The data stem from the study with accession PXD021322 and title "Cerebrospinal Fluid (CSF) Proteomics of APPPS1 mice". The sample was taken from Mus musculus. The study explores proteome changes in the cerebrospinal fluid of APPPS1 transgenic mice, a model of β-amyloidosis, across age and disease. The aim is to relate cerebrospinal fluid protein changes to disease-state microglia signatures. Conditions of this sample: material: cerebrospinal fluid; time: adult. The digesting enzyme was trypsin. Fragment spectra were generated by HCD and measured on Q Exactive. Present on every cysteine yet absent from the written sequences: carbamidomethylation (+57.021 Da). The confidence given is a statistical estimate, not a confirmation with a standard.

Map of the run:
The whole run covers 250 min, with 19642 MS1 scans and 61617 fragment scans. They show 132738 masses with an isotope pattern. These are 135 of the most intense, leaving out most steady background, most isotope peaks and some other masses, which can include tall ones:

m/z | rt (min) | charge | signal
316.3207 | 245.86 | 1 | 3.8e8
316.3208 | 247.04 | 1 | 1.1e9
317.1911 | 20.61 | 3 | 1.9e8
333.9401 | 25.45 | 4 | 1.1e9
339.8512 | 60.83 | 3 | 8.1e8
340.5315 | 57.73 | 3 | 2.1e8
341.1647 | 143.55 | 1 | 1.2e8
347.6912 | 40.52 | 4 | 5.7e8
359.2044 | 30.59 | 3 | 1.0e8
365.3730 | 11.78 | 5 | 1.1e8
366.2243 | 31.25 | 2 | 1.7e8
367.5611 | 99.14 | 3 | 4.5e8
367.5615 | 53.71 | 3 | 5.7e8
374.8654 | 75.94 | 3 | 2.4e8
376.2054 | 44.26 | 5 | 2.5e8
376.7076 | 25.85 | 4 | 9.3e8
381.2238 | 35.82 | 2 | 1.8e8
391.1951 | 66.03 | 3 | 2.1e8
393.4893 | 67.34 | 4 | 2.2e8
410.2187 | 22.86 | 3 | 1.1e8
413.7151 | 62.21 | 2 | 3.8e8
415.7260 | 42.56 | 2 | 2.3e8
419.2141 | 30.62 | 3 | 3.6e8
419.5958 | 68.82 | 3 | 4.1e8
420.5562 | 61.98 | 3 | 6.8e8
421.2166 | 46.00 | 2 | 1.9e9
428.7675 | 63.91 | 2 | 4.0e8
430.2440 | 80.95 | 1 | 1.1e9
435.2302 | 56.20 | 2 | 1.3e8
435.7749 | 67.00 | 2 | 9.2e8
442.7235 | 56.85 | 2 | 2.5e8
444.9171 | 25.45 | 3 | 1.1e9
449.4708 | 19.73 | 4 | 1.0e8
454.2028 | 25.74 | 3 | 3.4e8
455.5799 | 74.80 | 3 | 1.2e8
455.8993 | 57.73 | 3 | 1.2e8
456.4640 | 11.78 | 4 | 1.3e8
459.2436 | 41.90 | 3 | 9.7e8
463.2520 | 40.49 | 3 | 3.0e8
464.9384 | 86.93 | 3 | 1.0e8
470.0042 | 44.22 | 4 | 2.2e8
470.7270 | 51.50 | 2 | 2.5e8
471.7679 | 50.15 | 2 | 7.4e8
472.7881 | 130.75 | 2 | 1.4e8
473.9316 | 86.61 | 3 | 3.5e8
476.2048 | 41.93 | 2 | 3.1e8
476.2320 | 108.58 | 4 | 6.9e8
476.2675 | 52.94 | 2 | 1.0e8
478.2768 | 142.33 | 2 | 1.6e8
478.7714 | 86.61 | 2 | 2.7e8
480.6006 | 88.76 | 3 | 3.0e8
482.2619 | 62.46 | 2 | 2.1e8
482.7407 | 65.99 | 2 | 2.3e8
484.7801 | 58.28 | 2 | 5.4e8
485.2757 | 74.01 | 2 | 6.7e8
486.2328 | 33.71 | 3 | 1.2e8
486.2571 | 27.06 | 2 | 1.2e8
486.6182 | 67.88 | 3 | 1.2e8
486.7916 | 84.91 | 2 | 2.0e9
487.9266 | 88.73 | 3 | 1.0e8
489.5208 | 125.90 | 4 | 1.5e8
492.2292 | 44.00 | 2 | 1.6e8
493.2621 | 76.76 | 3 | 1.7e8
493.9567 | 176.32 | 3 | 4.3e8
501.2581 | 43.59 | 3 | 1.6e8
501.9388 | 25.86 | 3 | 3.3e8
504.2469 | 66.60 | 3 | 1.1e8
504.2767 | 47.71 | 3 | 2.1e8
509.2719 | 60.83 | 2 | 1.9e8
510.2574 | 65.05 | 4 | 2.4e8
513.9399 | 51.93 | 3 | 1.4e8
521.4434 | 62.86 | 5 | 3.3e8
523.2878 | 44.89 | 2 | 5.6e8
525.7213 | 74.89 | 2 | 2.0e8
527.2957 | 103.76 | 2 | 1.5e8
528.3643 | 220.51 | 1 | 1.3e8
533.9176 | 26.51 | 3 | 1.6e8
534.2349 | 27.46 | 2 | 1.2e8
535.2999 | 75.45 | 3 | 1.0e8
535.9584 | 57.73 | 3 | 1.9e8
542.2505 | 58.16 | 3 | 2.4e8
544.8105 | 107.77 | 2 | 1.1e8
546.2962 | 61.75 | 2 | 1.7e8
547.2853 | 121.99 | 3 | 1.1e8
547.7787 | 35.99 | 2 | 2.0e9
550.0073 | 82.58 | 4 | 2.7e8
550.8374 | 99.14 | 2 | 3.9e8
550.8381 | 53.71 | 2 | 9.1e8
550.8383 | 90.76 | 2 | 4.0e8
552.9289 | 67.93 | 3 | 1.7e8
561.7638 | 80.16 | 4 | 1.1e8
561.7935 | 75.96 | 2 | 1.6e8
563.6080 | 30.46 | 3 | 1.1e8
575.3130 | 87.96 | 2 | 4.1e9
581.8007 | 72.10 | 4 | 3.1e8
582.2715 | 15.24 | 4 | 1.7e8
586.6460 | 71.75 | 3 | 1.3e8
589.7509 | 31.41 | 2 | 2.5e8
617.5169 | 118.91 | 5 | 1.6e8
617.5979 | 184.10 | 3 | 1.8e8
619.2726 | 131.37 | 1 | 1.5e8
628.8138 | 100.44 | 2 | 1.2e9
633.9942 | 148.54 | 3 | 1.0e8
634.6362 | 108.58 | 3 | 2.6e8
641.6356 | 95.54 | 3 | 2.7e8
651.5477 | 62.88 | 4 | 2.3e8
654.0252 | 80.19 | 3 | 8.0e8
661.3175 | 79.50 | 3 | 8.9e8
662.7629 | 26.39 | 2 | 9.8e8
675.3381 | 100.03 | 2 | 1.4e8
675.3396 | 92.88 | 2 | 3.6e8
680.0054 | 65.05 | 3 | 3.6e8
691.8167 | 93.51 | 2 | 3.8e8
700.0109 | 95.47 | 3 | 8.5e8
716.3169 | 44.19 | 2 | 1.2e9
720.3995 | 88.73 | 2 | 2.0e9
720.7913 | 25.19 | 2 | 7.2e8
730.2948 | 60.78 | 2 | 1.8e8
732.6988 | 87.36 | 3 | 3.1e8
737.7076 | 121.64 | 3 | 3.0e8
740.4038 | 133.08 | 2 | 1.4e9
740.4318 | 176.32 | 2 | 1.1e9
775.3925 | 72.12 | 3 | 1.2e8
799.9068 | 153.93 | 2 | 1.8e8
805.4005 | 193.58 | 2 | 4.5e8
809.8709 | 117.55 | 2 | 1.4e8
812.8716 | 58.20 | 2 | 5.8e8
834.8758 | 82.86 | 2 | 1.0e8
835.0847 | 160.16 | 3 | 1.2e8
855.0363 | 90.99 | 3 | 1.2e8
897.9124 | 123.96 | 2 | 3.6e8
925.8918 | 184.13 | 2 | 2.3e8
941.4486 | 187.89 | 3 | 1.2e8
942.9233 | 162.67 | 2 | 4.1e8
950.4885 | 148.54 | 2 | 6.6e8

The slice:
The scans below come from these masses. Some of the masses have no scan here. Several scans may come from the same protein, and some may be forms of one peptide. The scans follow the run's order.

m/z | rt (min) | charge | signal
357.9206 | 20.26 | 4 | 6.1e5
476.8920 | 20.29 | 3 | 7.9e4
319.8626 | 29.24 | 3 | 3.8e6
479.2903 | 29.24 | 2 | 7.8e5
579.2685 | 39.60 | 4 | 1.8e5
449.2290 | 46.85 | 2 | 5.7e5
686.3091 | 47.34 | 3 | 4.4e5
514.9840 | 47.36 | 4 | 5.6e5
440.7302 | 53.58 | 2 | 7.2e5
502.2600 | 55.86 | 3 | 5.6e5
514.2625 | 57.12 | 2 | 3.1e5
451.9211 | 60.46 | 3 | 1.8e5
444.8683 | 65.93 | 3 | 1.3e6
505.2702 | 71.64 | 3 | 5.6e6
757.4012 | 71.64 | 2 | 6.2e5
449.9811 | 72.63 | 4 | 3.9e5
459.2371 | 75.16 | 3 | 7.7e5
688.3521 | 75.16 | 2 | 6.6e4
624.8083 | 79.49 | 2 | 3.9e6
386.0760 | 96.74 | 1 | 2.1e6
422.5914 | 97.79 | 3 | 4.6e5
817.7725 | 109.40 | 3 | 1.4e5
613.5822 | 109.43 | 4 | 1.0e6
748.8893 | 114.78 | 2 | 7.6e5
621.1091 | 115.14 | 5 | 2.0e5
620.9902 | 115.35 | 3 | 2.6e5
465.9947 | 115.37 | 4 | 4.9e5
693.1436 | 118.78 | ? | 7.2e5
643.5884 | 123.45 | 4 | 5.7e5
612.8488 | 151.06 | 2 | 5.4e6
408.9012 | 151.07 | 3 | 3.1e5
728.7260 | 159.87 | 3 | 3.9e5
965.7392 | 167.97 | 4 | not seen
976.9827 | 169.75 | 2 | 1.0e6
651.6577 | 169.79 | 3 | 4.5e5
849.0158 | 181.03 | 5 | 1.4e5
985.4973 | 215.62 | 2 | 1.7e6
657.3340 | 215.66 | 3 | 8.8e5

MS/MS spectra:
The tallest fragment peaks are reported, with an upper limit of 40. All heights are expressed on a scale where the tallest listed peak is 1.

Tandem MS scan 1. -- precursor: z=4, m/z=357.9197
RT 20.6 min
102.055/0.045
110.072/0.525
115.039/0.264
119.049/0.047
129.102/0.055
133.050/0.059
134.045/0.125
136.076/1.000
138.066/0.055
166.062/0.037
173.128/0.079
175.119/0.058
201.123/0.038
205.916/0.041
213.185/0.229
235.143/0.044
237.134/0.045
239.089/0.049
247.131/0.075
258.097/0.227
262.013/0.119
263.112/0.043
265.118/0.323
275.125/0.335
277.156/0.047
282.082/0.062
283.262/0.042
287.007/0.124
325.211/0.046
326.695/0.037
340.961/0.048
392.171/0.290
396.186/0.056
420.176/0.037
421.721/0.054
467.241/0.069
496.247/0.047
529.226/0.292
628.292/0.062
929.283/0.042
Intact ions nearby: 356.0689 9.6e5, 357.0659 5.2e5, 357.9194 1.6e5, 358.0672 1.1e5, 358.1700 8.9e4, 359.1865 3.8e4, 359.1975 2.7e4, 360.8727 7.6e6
Shortlist:
  HHYSLYVHGCR (confidence 99%)
Fragment annotation:
m/z 110.072: imm(H)
m/z 136.076: imm(Y)
m/z 138.066: b2++
m/z 173.128: int(SL-CO)
m/z 175.119: y1
m/z 201.123: int(SL)
m/z 237.134: int(VH)
m/z 247.131: a2
m/z 263.112: b4++
m/z 265.118: y4++
m/z 275.125: b2
m/z 277.156: int(LY)
m/z 392.171: y3
m/z 396.186: y6++
m/z 420.176: b3-H2O
m/z 496.247: y8++
m/z 529.226: y4
m/z 628.292: y5

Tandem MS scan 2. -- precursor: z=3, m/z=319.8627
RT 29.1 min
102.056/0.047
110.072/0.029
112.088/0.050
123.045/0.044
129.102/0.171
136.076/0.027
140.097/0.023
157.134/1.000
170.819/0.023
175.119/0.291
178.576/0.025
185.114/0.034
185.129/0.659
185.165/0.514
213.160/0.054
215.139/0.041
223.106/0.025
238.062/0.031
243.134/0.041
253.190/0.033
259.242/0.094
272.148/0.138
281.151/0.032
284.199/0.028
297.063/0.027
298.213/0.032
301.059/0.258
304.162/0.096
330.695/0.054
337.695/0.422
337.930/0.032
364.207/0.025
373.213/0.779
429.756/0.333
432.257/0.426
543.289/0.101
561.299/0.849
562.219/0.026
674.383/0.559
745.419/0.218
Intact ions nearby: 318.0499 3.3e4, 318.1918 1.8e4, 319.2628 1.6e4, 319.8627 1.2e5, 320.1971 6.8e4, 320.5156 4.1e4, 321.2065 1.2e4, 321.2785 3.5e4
Shortlist:
  VLALEKER (confidence 99%)
Fragment annotation:
m/z 102.056: imm(E)
m/z 112.088: imm(R-NH3)
m/z 157.134: int(LA-CO)
m/z 175.119: y1
m/z 185.129: int(LA)
m/z 185.165: a2
m/z 213.160: b2
m/z 215.139: int(LE-CO)
m/z 243.134: int(LE)
m/z 272.148: y4-H2O++
m/z 281.151: y4++
m/z 284.199: b3
m/z 298.213: int(LAL)
m/z 304.162: y2
m/z 337.695: y5++
m/z 364.207: y6-H2O++
m/z 373.213: y6++
m/z 429.756: y7++
m/z 432.257: y3
m/z 543.289: y4-H2O
m/z 561.299: y4
m/z 674.383: y5
m/z 745.419: y6

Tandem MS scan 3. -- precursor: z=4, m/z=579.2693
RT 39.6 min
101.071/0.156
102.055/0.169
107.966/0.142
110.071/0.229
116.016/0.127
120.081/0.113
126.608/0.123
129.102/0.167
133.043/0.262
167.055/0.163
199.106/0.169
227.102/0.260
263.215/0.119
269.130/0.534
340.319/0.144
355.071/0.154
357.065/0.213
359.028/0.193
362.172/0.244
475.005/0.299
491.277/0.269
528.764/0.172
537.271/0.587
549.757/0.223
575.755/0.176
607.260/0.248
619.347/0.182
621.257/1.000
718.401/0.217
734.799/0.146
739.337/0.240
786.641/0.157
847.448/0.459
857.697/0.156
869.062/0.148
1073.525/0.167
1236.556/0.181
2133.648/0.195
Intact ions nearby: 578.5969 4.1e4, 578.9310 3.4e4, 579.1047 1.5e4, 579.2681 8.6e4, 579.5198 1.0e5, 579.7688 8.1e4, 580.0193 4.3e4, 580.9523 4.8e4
Shortlist:
  HRQDWVDSGCPEEVQSKEK (confidence 90%)
Fragment annotation:
m/z 101.071: imm(Q)
m/z 102.055: imm(E)
m/z 110.071: imm(H)
m/z 129.102: y1-H2O
m/z 133.043: imm(C(cam))
m/z 199.106: int(PE-CO)
m/z 227.102: int(PE)
m/z 269.130: b4++
m/z 362.172: b5++
m/z 491.277: y4
m/z 528.764: y9-NH3++
m/z 537.271: y9++
m/z 619.347: y5
m/z 621.257: b10++
m/z 718.401: y6
m/z 847.448: y7

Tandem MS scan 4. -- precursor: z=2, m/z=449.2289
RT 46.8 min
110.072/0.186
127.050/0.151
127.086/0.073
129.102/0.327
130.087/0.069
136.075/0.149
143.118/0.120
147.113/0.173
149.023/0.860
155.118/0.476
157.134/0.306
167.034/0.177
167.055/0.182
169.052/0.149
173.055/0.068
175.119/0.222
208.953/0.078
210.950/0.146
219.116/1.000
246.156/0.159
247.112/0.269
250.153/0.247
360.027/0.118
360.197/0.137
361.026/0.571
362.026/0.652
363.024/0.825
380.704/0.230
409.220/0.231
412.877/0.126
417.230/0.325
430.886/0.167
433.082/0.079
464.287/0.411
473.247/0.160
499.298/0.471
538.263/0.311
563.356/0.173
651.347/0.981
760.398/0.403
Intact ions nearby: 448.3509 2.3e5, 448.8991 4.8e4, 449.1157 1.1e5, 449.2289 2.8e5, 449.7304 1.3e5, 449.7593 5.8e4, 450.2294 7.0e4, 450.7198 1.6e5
Shortlist:
  M[+15.9949]VLEYAR (confidence 99%)
Fragment annotation:
m/z 136.075: imm(Y)
m/z 175.119: y1
m/z 219.116: a2
m/z 246.156: y2
m/z 247.112: b2
m/z 360.197: b3
m/z 409.220: y3
m/z 417.230: precursor-CH4SO++
m/z 538.263: y4
m/z 651.347: y5

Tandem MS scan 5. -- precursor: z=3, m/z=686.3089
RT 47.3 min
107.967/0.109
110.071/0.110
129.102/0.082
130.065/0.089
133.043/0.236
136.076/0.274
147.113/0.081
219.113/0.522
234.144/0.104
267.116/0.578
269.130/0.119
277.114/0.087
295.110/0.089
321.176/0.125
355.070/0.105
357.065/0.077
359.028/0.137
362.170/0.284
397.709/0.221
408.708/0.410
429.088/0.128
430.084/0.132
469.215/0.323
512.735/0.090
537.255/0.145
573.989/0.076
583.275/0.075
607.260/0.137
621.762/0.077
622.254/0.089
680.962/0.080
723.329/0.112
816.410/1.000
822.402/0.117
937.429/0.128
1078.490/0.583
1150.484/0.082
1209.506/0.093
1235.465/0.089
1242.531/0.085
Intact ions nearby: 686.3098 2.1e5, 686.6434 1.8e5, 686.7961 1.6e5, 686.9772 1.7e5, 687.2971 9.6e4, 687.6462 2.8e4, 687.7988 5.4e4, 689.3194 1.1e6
Relative to scan 3, the neutral mass is about 257.14 Da lighter. Shared peaks include that scan's b4++ and b5++. Moved by the same mass, divided by the ion's charge: scan 3's y9++ to 408.708 (y7++ here).
Shortlist:
  HRQDWVDSGCPEEVQSK (confidence 99%)
Fragment annotation:
m/z 110.071: imm(H)
m/z 129.102: y1-H2O
m/z 133.043: imm(C(cam))
m/z 147.113: y1
m/z 234.144: y2
m/z 269.130: b4++
m/z 362.170: b5++
m/z 408.708: y7++
m/z 469.215: b7++
m/z 512.735: b8++
m/z 537.255: b4
m/z 583.275: int(PEEVQ)
m/z 723.329: b5
m/z 816.410: y7
m/z 822.402: b6
m/z 937.429: b7

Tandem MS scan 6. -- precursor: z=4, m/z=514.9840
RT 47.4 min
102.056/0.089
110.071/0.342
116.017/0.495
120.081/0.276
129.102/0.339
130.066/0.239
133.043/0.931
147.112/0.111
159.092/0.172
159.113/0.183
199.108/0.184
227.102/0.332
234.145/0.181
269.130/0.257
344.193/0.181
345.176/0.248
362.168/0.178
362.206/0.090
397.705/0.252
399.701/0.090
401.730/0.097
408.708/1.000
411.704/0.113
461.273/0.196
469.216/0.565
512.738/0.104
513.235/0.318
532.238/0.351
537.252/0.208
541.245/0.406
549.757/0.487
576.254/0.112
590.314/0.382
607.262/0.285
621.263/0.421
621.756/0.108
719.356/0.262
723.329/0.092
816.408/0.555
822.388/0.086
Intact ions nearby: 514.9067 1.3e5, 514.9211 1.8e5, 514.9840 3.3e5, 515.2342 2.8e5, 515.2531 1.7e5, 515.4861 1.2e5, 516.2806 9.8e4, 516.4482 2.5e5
The same neutral mass as scan 5, at another charge and at about the same time. The peaks in common include scan 5's b5, b5++, b7++, b8++, y1, y2, y7 and y7++.
Shortlist:
  HRQDWVDSGCPEEVQSK (confidence 99%)
Fragment annotation:
m/z 102.056: imm(E)
m/z 110.071: imm(H)
m/z 129.102: y1-H2O
m/z 133.043: imm(C(cam))
m/z 147.112: y1
m/z 159.092: imm(W)
m/z 199.108: int(PE-CO)
m/z 227.102: int(PE)
m/z 234.145: y2
m/z 269.130: b4++
m/z 344.193: y3-H2O
m/z 345.176: y3-NH3
m/z 362.168: b5++
m/z 362.206: y3
m/z 399.701: y7-H2O++
m/z 408.708: y7++
m/z 411.704: b6++
m/z 461.273: y4
m/z 469.216: b7++
m/z 512.738: b8++
m/z 532.238: b9-H2O++
m/z 537.252: b4
m/z 541.245: b9++
m/z 590.314: y5
m/z 621.263: b10++
m/z 719.356: y6
m/z 723.329: b5
m/z 816.408: y7

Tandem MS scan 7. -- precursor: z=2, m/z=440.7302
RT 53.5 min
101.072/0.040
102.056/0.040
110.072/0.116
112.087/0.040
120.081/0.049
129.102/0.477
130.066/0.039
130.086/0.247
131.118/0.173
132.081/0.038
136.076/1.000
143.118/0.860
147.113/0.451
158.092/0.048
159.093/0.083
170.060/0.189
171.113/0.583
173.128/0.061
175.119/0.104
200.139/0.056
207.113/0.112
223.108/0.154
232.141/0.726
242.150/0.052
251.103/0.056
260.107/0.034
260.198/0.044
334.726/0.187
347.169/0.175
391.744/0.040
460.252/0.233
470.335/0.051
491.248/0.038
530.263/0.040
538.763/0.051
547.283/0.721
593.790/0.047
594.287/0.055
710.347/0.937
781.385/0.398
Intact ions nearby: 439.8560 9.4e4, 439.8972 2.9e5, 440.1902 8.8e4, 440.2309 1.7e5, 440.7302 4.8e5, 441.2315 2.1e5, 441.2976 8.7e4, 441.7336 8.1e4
Shortlist:
  VAYSLDGR (confidence 99%)
Fragment annotation:
m/z 112.087: imm(R-NH3)
m/z 136.076: imm(Y)
m/z 143.118: a2
m/z 158.092: y1-NH3
m/z 171.113: b2
m/z 175.119: y1
m/z 223.108: int(YS-CO)
m/z 232.141: y2
m/z 251.103: int(YS)
m/z 347.169: y3
m/z 460.252: y4
m/z 530.263: y5-NH3
m/z 547.283: y5
m/z 710.347: y6
m/z 781.385: y7

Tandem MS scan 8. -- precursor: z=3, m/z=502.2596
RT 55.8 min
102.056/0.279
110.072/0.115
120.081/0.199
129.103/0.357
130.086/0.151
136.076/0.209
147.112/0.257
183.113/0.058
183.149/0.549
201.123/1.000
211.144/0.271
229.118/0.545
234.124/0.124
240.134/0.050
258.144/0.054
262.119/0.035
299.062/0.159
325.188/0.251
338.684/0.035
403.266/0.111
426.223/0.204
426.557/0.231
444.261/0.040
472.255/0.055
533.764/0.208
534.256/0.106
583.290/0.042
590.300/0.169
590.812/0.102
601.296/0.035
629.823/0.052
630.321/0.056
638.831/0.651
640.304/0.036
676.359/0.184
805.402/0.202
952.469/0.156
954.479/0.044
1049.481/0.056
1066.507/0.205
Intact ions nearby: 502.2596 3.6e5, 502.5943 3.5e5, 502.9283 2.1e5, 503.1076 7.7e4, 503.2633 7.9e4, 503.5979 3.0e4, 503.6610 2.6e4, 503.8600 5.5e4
Shortlist:
  VEPLNFEGSEKQK (confidence 99%)
Fragment annotation:
m/z 102.056: imm(E)
m/z 120.081: imm(F)
m/z 129.103: y1-H2O
m/z 130.086: y1-NH3
m/z 147.112: y1
m/z 183.149: int(PL-CO)
m/z 201.123: a2
m/z 211.144: int(PL)
m/z 229.118: b2
m/z 234.124: int(NF-CO)
m/z 258.144: y2-NH3
m/z 262.119: int(NF)
m/z 325.188: int(PLN)
m/z 338.684: y6++
m/z 403.266: y3
m/z 426.223: y11+++
m/z 426.557: y11+++ 13C
m/z 472.255: int(PLNF)
m/z 533.764: y9++
m/z 590.300: y10++
m/z 601.296: int(PLNFE)
m/z 629.823: y11-H2O++
m/z 630.321: y11-NH3++
m/z 638.831: y11++
m/z 676.359: y6
m/z 805.402: y7
m/z 952.469: y8
m/z 1049.481: y9-NH3
m/z 1066.507: y9

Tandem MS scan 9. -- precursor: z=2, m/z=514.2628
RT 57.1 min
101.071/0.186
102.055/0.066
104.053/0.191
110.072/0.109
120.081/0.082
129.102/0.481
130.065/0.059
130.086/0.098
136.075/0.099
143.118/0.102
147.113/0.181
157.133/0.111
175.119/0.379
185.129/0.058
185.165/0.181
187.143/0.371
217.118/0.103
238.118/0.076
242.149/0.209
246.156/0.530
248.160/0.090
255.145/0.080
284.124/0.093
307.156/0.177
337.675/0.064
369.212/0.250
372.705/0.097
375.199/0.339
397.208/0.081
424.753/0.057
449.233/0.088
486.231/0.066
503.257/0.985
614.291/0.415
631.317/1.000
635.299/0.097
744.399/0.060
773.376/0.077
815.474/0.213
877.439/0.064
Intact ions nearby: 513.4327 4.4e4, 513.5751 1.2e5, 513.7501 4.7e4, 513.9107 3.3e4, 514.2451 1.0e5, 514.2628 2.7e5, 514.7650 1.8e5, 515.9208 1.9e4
Shortlist:
  [-17.0265]-QTALQQEAR (confidence 99%)
Fragment annotation:
m/z 101.071: imm(Q)
m/z 102.055: imm(E)
m/z 157.133: int(AL-CO)
m/z 175.119: y1
m/z 185.129: int(AL)
m/z 242.149: int(LQ)
m/z 246.156: y2
m/z 284.124: b3
m/z 307.156: y5-H2O++
m/z 369.212: a4
m/z 372.705: y6++
m/z 375.199: y3
m/z 397.208: b4
m/z 486.231: y4-NH3
m/z 503.257: y4
m/z 614.291: y5-NH3
m/z 631.317: y5
m/z 744.399: y6

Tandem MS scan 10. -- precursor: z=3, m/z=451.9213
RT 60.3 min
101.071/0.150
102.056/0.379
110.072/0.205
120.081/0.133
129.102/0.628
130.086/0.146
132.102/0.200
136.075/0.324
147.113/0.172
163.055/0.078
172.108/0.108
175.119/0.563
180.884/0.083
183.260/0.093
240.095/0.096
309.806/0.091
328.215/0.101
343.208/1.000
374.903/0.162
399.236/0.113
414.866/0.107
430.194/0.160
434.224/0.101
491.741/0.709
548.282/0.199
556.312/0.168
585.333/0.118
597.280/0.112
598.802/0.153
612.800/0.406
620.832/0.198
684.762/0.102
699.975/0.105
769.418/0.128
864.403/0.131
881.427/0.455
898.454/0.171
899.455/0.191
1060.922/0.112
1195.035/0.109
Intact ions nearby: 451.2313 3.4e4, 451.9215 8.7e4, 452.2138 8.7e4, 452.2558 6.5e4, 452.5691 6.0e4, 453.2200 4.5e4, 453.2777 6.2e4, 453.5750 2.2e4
Shortlist:
  IERIEQELPAR (confidence 99%)
Fragment annotation:
m/z 101.071: imm(Q)
m/z 102.056: imm(E)
m/z 172.108: y3++
m/z 175.119: y1
m/z 343.208: y3
m/z 399.236: b3
m/z 556.312: y9++
m/z 585.333: y5
m/z 620.832: y10++
m/z 769.418: b6
m/z 881.427: b7-NH3
m/z 898.454: b7
m/z 899.455: b7 13C

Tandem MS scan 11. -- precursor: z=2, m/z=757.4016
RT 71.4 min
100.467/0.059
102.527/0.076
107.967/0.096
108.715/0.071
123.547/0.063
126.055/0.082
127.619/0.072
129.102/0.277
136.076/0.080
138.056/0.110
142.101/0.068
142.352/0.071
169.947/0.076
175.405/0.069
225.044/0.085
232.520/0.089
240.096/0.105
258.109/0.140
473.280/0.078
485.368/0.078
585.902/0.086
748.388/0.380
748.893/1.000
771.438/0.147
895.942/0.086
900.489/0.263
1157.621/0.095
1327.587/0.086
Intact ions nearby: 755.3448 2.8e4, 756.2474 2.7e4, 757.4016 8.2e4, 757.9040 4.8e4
Shortlist:
  QEVEKELNALQGR (confidence 90%)
Fragment annotation:
m/z 240.096: b2-H2O
m/z 258.109: b2
m/z 473.280: y4
m/z 748.388: precursor-H2O++
m/z 748.893: precursor-NH3++
m/z 771.438: y7
m/z 900.489: y8
m/z 1157.621: y10

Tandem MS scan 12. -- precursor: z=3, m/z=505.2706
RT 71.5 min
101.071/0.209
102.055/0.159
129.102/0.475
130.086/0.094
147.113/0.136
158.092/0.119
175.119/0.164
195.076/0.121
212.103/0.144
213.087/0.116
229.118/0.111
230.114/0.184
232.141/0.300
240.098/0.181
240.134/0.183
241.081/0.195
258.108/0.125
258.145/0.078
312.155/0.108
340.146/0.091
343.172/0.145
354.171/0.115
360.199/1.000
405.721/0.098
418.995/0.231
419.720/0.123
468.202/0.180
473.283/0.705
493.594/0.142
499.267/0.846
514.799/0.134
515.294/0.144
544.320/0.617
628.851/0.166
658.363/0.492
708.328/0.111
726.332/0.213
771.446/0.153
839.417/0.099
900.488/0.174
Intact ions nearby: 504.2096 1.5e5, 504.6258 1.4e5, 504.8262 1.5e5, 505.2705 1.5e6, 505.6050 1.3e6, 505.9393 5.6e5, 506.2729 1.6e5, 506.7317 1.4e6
The same neutral mass as scan 11, in a different charge state and at about the same time. Recurring here: that scan's b2, y4, y7 and y8.
Shortlist:
  QEVEKELNALQGR (confidence 99%)
Fragment annotation:
m/z 101.071: a1
m/z 102.055: imm(E)
m/z 158.092: y1-NH3
m/z 175.119: y1
m/z 229.118: int(EV)
m/z 230.114: a2
m/z 232.141: y2
m/z 240.098: b2-H2O
m/z 240.134: int(EK-H2O)
m/z 241.081: b2-NH3
m/z 258.108: b2
m/z 258.145: int(EK)
m/z 340.146: b3-NH3
m/z 343.172: y3-NH3
m/z 360.199: y3
m/z 419.720: b7-H2O++
m/z 473.283: y4
m/z 499.267: precursor-H2O+++
m/z 514.799: y9++
m/z 544.320: y5
m/z 628.851: y11++
m/z 658.363: y6
m/z 726.332: b6-NH3
m/z 771.446: y7
m/z 839.417: b7-NH3
m/z 900.488: y8

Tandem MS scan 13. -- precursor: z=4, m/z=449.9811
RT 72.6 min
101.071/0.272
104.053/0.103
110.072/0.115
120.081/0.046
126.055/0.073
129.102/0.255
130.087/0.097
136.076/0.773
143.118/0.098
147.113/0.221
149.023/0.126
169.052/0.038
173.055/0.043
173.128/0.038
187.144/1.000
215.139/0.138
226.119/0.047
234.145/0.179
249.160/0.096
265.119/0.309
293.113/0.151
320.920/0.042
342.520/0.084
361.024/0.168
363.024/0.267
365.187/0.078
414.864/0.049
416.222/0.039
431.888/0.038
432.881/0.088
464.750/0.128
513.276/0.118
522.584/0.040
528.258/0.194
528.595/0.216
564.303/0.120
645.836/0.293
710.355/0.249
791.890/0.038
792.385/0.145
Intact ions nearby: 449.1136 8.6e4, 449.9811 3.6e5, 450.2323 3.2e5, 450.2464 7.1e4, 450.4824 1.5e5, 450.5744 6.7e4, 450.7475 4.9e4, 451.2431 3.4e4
Shortlist:
  TIYEYHRVELQMSK (confidence 99%)
Fragment annotation:
m/z 101.071: imm(Q)
m/z 104.053: imm(M)
m/z 110.072: imm(H)
m/z 129.102: y1-H2O
m/z 130.087: y1-NH3
m/z 136.076: imm(Y)
m/z 147.113: y1
m/z 187.144: a2
m/z 215.139: b2
m/z 234.145: y2
m/z 265.119: int(YE-CO)
m/z 293.113: int(YE)
m/z 365.187: y3
m/z 528.258: y12+++
m/z 528.595: y12+++ 13C
m/z 564.303: y9++
m/z 645.836: y10++
m/z 710.355: y11++
m/z 791.890: y12++

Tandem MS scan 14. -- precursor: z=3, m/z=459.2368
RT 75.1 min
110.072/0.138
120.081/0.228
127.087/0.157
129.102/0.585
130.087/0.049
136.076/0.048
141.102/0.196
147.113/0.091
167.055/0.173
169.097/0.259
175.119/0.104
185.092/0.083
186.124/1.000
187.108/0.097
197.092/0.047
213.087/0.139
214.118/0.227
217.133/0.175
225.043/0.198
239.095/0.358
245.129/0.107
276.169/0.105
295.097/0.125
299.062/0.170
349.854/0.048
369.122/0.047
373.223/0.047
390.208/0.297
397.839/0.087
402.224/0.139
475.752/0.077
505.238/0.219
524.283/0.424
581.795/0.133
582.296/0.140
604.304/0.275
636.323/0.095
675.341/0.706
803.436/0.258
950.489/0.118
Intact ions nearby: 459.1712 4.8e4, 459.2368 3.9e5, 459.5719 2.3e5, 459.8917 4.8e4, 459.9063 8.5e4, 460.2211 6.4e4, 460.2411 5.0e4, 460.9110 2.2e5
Shortlist:
  NVDPFKAVDTNR (confidence 99%)
Fragment annotation:
m/z 120.081: imm(F)
m/z 175.119: y1
m/z 185.092: int(DP-CO)
m/z 186.124: a2
m/z 197.092: b2-NH3
m/z 213.087: int(DP)
m/z 214.118: b2
m/z 217.133: int(PF-CO)
m/z 245.129: int(PF)
m/z 276.169: int(FK)
m/z 349.854: y9+++
m/z 373.223: int(PFK)
m/z 390.208: y3
m/z 402.224: y7++
m/z 475.752: y8++
m/z 505.238: y4
m/z 524.283: y9++
m/z 581.795: y10++
m/z 582.296: y10++ 13C
m/z 604.304: y5
m/z 675.341: y6
m/z 803.436: y7
m/z 950.489: y8

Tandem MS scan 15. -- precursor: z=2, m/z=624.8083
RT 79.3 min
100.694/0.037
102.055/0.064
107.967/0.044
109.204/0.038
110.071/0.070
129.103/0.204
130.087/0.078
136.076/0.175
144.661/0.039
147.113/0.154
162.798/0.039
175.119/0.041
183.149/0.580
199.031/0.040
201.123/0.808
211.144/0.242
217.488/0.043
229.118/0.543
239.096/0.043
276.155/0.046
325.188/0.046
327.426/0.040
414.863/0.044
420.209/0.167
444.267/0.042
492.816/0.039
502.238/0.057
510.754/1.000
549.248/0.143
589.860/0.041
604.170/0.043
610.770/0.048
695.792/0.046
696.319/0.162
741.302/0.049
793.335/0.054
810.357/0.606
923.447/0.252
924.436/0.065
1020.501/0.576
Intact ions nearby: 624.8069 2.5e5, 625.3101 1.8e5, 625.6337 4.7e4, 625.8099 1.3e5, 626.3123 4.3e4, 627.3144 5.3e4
Relative to scan 8, this peptide measures about 256.15 Da lighter. The peaks in common include that scan's b2 and y1. Moved by the same mass, divided by the ion's charge: scan 8's y6 to 420.209 (y4 here), y7 to 549.248 (y5 here), y8 to 696.319 (y6 here), y9 to 810.357 (y7 here), y11++ to 510.754 (y9++ here).
Shortlist:
  VEPLNFEGSEK (confidence 99%)
Fragment annotation:
m/z 102.055: imm(E)
m/z 129.103: y1-H2O
m/z 130.087: y1-NH3
m/z 147.113: y1
m/z 183.149: int(PL-CO)
m/z 201.123: a2
m/z 211.144: int(PL)
m/z 229.118: b2
m/z 276.155: y2
m/z 325.188: int(PLN)
m/z 420.209: y4
m/z 502.238: y9-NH3++
m/z 510.754: y9++
m/z 549.248: y5
m/z 696.319: y6
m/z 793.335: y7-NH3
m/z 810.357: y7
m/z 923.447: y8
m/z 1020.501: y9

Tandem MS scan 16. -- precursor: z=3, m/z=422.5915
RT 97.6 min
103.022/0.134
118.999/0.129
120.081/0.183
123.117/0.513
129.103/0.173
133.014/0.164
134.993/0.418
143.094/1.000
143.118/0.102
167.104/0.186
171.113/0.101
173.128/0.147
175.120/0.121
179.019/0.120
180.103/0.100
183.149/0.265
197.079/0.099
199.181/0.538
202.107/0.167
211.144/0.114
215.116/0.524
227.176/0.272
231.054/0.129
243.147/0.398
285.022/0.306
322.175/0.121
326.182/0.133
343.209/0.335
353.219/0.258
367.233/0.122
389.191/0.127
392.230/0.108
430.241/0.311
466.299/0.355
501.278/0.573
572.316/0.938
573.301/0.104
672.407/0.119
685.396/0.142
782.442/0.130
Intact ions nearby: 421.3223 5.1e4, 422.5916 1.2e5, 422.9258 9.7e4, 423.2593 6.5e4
Shortlist:
  IIASVPLAASPAR (confidence 99%)
Fragment annotation:
m/z 175.120: y1
m/z 199.181: a2
m/z 227.176: b2
m/z 326.182: y3-NH3
m/z 343.209: y3
m/z 353.219: int(PLAA)
m/z 367.233: b4-H2O
m/z 430.241: y4
m/z 466.299: b5-H2O
m/z 501.278: y5
m/z 572.316: y6
m/z 685.396: y7

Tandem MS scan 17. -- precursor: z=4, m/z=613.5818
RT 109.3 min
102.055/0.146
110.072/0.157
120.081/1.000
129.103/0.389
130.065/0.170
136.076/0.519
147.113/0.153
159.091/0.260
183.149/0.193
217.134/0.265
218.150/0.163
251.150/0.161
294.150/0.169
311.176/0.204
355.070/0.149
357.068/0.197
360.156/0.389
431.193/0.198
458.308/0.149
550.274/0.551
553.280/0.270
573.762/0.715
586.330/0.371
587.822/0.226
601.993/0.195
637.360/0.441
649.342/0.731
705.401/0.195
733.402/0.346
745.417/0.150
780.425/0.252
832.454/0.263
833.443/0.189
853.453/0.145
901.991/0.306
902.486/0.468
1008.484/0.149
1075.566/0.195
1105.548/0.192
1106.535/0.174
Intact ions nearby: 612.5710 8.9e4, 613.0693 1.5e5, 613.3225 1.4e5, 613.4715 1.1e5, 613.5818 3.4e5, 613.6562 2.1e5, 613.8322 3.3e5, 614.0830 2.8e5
Shortlist:
  IHGQNVPFDAVVVDKSTGEGIIR (confidence 99%)
Fragment annotation:
m/z 102.055: imm(E)
m/z 110.072: imm(H)
m/z 120.081: imm(F)
m/z 251.150: b2
m/z 360.156: int(PFD)
m/z 431.193: int(PFDA)
m/z 458.308: y4
m/z 550.274: b5
m/z 587.822: y11++
m/z 637.360: y12++
m/z 649.342: b6
m/z 745.417: y7
m/z 832.454: y8
m/z 853.453: y16++
m/z 901.991: y17++
m/z 902.486: y17++ 13C
m/z 1008.484: b9
m/z 1075.566: y10

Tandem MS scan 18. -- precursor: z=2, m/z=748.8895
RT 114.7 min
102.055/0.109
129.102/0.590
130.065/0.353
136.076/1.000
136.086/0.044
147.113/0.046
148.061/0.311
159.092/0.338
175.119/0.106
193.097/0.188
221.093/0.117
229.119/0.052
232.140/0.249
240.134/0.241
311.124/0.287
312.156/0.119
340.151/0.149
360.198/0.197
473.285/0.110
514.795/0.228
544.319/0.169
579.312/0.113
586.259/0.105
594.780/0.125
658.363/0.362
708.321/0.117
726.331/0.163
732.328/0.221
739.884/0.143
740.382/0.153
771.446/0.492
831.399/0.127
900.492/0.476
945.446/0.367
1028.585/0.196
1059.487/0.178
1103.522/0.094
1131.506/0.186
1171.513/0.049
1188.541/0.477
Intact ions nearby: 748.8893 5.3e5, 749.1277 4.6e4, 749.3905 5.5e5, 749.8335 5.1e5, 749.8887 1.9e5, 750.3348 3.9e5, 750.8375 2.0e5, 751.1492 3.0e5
Against scan 11, the neutral mass is about 17.02 Da lighter. Recurring here: that scan's y4, y7 and y8.
Shortlist:
  [-17.0265]-QEVEKELNALQGR (confidence 99%)
Fragment annotation:
m/z 102.055: imm(E)
m/z 175.119: y1
m/z 232.140: y2
m/z 312.156: a3
m/z 340.151: b3
m/z 360.198: y3
m/z 473.285: y4
m/z 514.795: y9++
m/z 544.319: y5
m/z 579.312: y10++
m/z 658.363: y6
m/z 708.321: b6-H2O
m/z 726.331: b6
m/z 739.884: precursor-H2O++
m/z 740.382: precursor-NH3++
m/z 771.446: y7
m/z 900.492: y8
m/z 1028.585: y9

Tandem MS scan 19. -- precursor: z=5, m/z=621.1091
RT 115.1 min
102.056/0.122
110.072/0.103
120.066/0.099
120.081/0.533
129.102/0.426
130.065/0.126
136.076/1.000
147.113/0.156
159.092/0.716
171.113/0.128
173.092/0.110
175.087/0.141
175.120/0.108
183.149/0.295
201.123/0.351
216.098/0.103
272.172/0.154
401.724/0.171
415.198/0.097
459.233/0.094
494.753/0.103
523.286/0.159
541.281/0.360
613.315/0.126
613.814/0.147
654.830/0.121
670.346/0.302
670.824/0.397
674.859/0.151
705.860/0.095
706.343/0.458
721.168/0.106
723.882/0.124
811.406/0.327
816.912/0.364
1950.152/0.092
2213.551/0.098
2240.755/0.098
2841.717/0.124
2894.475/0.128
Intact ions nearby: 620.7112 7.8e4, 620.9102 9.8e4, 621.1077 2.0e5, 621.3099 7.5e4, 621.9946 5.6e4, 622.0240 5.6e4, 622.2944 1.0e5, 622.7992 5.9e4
Shortlist: none found

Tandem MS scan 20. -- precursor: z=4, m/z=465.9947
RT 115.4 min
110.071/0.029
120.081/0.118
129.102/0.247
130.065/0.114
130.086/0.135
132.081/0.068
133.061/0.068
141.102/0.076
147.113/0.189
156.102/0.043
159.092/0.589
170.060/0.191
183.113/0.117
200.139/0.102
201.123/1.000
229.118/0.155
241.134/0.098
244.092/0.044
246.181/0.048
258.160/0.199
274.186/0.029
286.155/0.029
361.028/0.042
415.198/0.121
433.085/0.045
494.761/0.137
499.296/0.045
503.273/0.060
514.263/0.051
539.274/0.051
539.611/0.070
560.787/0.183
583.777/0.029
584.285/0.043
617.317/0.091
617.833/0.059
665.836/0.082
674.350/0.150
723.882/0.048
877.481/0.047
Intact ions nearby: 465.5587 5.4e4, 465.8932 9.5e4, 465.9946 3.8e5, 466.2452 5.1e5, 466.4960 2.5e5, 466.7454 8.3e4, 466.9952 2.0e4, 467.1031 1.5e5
Shortlist:
  DLWVNIDQMEKDKVK (confidence 99%)
Fragment annotation:
m/z 129.102: y1-H2O
m/z 130.086: y1-NH3
m/z 147.113: y1
m/z 159.092: imm(W)
m/z 201.123: a2
m/z 229.118: b2
m/z 244.092: int(DQ)
m/z 246.181: y2
m/z 258.160: int(WV-CO)
m/z 286.155: int(WV)
m/z 415.198: b3
m/z 494.761: y8-NH3++
m/z 503.273: y8++
m/z 514.263: b4
m/z 560.787: y9++
m/z 665.836: y11-NH3++
m/z 674.350: y11++
m/z 723.882: y12++
m/z 877.481: y7

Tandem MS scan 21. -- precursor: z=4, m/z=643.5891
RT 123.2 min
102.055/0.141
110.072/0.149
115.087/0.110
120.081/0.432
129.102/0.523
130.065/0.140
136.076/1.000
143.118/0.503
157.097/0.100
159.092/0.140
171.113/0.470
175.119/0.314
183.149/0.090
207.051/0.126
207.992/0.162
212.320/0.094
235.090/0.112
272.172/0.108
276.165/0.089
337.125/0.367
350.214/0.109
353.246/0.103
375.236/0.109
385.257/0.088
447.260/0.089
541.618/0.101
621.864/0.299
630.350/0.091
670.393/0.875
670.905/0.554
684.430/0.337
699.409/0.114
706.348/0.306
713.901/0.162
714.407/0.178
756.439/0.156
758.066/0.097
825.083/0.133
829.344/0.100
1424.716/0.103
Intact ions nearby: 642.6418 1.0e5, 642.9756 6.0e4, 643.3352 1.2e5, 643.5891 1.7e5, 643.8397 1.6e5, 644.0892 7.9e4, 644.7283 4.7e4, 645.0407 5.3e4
Shortlist:
  VAELEHGSSAYSPPDAFKVSIPIR at M+1 (confidence 90%)
Fragment annotation:
m/z 102.055: imm(E)
m/z 110.072: imm(H)
m/z 120.081: imm(F)
m/z 136.076: imm(Y)
m/z 143.118: a2
m/z 171.113: b2
m/z 175.119: y1
m/z 385.257: y3
m/z 447.260: y12+++
m/z 621.864: y11++
m/z 670.393: y12++
m/z 684.430: y6
m/z 713.901: y13++
m/z 714.407: y13++ 13C

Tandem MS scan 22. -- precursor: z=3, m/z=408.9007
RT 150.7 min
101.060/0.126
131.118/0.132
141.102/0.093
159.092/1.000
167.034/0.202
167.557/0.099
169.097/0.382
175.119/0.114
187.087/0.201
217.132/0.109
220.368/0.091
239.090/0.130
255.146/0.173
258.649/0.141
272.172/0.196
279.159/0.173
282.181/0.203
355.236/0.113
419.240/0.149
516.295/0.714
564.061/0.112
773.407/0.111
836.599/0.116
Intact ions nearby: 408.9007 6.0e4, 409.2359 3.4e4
Shortlist:
  LQPALWPFPR (confidence 90%)
Fragment annotation:
m/z 141.102: int(PA-CO)
m/z 159.092: imm(W)
m/z 169.097: int(PA)
m/z 175.119: y1
m/z 255.146: y2-NH3
m/z 258.649: y4++
m/z 272.172: y2
m/z 282.181: int(PAL)
m/z 419.240: y3
m/z 516.295: y4

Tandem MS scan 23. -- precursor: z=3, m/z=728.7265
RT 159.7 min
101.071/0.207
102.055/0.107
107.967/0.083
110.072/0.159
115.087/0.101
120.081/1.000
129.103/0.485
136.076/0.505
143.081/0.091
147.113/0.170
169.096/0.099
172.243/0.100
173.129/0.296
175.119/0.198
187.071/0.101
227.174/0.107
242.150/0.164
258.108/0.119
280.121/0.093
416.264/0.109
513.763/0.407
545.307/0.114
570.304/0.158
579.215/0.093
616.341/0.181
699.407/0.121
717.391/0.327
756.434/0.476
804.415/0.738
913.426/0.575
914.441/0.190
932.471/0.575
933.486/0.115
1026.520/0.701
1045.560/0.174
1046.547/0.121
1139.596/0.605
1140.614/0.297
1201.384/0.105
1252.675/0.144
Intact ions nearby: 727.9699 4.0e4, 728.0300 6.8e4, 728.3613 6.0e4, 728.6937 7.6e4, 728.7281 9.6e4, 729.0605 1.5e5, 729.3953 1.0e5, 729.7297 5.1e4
Shortlist:
  DAAGERAELLLLQSTAEQLR (confidence 99%)
Fragment annotation:
m/z 101.071: imm(Q)
m/z 102.055: imm(E)
m/z 115.087: int(AA-CO)
m/z 143.081: int(AA)
m/z 175.119: y1
m/z 187.071: b2
m/z 227.174: int(LL)
m/z 242.150: int(LQ)
m/z 258.108: b3
m/z 416.264: y3
m/z 513.763: b10++
m/z 545.307: y4
m/z 570.304: b11++
m/z 616.341: y5
m/z 717.391: y6
m/z 804.415: y7
m/z 913.426: b9
m/z 932.471: y8
m/z 1026.520: b10
m/z 1045.560: y9
m/z 1139.596: b11
m/z 1252.675: b12

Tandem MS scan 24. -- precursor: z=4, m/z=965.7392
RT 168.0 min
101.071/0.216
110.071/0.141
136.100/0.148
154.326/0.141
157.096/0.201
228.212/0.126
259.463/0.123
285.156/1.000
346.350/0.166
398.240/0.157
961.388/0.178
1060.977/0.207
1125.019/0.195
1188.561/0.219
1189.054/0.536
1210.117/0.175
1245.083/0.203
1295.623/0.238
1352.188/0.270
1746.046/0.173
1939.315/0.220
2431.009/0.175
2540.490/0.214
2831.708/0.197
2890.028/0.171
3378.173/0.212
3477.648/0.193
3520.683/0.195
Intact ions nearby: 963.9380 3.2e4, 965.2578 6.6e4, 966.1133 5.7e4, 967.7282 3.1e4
Shortlist:
  GVQIQASSSQAVLTLEGDNVGELDKAMQHISYLNSR at M+1 (confidence 60%)
Fragment annotation:
m/z 101.071: imm(Q)
m/z 110.071: imm(H)
m/z 157.096: b2
m/z 285.156: b3
m/z 398.240: b4
m/z 1188.561: y21++
m/z 1189.054: y21++ 13C
m/z 1295.623: y23++
m/z 1352.188: y24++

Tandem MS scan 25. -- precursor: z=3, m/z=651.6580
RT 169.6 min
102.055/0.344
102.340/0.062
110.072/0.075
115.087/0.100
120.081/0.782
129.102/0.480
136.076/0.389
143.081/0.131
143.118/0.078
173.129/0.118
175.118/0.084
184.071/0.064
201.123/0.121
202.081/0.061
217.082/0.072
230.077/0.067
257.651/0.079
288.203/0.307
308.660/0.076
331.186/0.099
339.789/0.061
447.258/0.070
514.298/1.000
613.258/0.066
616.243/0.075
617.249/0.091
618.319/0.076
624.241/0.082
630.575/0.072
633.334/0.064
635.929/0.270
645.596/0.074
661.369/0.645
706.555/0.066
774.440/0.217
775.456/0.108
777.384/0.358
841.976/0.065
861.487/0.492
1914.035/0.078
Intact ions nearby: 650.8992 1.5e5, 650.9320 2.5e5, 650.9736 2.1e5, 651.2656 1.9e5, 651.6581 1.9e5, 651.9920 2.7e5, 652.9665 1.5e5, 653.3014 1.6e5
Shortlist:
  AASEFESAEGISLFPELR (confidence 90%)
Fragment annotation:
m/z 102.055: imm(E)
m/z 115.087: a2
m/z 120.081: imm(F)
m/z 143.081: b2
m/z 173.129: int(IS-CO)
m/z 175.118: y1
m/z 201.123: int(IS)
m/z 217.082: int(SE)
m/z 257.651: y4++
m/z 288.203: y2
m/z 331.186: y5++
m/z 514.298: y4
m/z 661.369: y5
m/z 861.487: y7

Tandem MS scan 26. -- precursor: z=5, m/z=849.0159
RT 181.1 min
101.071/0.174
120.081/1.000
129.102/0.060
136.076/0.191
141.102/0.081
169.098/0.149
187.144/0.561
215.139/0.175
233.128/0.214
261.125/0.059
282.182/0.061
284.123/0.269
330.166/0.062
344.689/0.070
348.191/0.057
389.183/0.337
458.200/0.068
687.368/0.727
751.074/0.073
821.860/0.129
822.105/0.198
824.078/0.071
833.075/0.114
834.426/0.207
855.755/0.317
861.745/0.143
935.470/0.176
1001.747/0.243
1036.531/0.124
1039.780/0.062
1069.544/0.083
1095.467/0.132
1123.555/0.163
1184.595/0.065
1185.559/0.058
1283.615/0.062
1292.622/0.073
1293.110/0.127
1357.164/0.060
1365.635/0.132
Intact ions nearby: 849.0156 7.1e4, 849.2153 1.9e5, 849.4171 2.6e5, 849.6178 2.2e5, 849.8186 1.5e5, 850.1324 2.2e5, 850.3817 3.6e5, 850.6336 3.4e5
Shortlist:
  TLDAMAFNKFNVLHWHIVDDQSFPYQSTTFPELSNK (confidence 90%)
Fragment annotation:
m/z 101.071: imm(Q)
m/z 120.081: imm(F)
m/z 129.102: y1-H2O
m/z 136.076: imm(Y)
m/z 187.144: a2
m/z 215.139: b2
m/z 330.166: b3
m/z 348.191: y3
m/z 687.368: y6
m/z 834.426: y7
m/z 861.745: b22+++
m/z 935.470: y8
m/z 1036.531: y9
m/z 1069.544: b18++
m/z 1123.555: y10
m/z 1184.595: b20++
m/z 1185.559: b30+++
m/z 1283.615: b22-NH3++
m/z 1357.164: b23-NH3++
m/z 1365.635: b23++

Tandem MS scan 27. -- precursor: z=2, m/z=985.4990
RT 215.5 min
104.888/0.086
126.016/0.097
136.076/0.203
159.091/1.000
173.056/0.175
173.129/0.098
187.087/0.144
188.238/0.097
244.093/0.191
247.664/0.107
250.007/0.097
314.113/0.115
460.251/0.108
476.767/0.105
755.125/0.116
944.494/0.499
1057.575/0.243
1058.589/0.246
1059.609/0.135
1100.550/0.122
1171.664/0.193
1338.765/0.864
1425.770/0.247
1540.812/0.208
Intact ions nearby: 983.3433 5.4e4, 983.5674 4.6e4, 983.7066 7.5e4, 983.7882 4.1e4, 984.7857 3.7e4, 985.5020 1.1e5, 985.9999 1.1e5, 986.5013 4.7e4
Shortlist:
  DGAWDSPALLLELEDAVR (confidence 90%)
Fragment annotation:
m/z 159.091: imm(W)
m/z 173.056: b2
m/z 244.093: b3
m/z 460.251: y4
m/z 944.494: y8
m/z 1057.575: y9
m/z 1338.765: y12
m/z 1425.770: y13
m/z 1540.812: y14

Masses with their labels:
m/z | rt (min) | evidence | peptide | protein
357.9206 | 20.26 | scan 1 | HHYSLYVHGCR | Clstn1
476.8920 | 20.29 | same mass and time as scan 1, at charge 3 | HHYSLYVHGCR | Clstn1
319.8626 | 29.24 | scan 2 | VLALEKER | Nptxr
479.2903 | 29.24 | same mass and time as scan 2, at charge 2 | VLALEKER | Nptxr
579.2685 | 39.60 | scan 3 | HRQDWVDSGCPEEVQSKEK | Plxdc2
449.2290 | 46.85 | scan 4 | M[+15.9949]VLEYAR | Hexb
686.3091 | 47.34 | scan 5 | HRQDWVDSGCPEEVQSK | Plxdc2
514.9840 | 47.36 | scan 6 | HRQDWVDSGCPEEVQSK | Plxdc2
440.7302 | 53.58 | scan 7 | VAYSLDGR | Mfge8
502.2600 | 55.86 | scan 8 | VEPLNFEGSEKQK | Hexb
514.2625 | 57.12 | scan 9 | [-17.0265]-QTALQQEAR | Nptxr
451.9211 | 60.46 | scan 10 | IERIEQELPAR | Nptxr
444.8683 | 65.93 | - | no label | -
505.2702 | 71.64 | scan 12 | QEVEKELNALQGR | Nptxr
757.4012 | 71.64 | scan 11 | QEVEKELNALQGR | Nptxr
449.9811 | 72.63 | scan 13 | TIYEYHRVELQMSK | Plxdc2
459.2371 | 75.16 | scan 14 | NVDPFKAVDTNR | Plxdc2
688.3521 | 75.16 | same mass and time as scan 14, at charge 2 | NVDPFKAVDTNR | Plxdc2
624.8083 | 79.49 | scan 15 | VEPLNFEGSEK | Hexb
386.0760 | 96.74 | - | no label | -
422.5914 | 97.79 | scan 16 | IIASVPLAASPAR | Nptxr
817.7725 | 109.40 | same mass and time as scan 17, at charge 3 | IHGQNVPFDAVVVDKSTGEGIIR | Clstn1
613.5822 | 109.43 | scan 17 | IHGQNVPFDAVVVDKSTGEGIIR | Clstn1
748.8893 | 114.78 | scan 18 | [-17.0265]-QEVEKELNALQGR | Nptxr
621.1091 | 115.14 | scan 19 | no label | -
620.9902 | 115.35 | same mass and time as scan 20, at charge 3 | DLWVNIDQMEKDKVK | Plxdc2
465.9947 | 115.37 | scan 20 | DLWVNIDQMEKDKVK | Plxdc2
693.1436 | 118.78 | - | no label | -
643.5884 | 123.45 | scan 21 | VAELEHGSSAYSPPDAFKVSIPIR at M+1 | Nptxr
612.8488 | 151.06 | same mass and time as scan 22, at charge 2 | LQPALWPFPR | Hexb
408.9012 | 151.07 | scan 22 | LQPALWPFPR | Hexb
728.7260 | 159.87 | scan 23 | DAAGERAELLLLQSTAEQLR | Nptxr
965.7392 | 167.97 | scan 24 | GVQIQASSSQAVLTLEGDNVGELDKAMQHISYLNSR at M+1 (uncertain) | Clstn1, if the peptide is right
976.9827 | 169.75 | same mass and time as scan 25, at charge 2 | AASEFESAEGISLFPELR | Clstn1
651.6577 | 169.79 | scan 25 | AASEFESAEGISLFPELR | Clstn1
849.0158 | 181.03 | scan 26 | TLDAMAFNKFNVLHWHIVDDQSFPYQSTTFPELSNK | Hexb
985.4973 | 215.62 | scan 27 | DGAWDSPALLLELEDAVR | Nptxr
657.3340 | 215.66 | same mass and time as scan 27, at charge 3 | DGAWDSPALLLELEDAVR | Nptxr

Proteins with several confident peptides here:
- Scans 1, 17 and 25: 3 peptides of Calsyntenin-1 (Clstn1, Q9EPL2). These scans cover residues 89-111, 416-426 and 666-683 of its 979 residues. Scan 24 may belong here too.
- Scans 2, 9, 10, 11, 12, 16, 18, 21, 23 and 27: 8 peptides of Neuronal pentraxin receptor (Nptxr, Q99J85). These scans cover residues 22-34, 110-138, 176-193, 199-209, 239-246 and 258-294 of its 493 residues.
- Scans 3, 5, 6, 13, 14 and 20: 5 peptides of Plexin domain-containing protein 2 (Plxdc2, Q9DC11). These scans cover residues 68-79, 130-144, 300-313 and 362-380 of its 530 residues.
- Scans 4, 8, 15, 22 and 26: 5 peptides of Beta-hexosaminidase subunit beta (Hexb, P20060). These scans cover residues 31-40, 201-236, 252-258 and 445-457 of its 536 residues.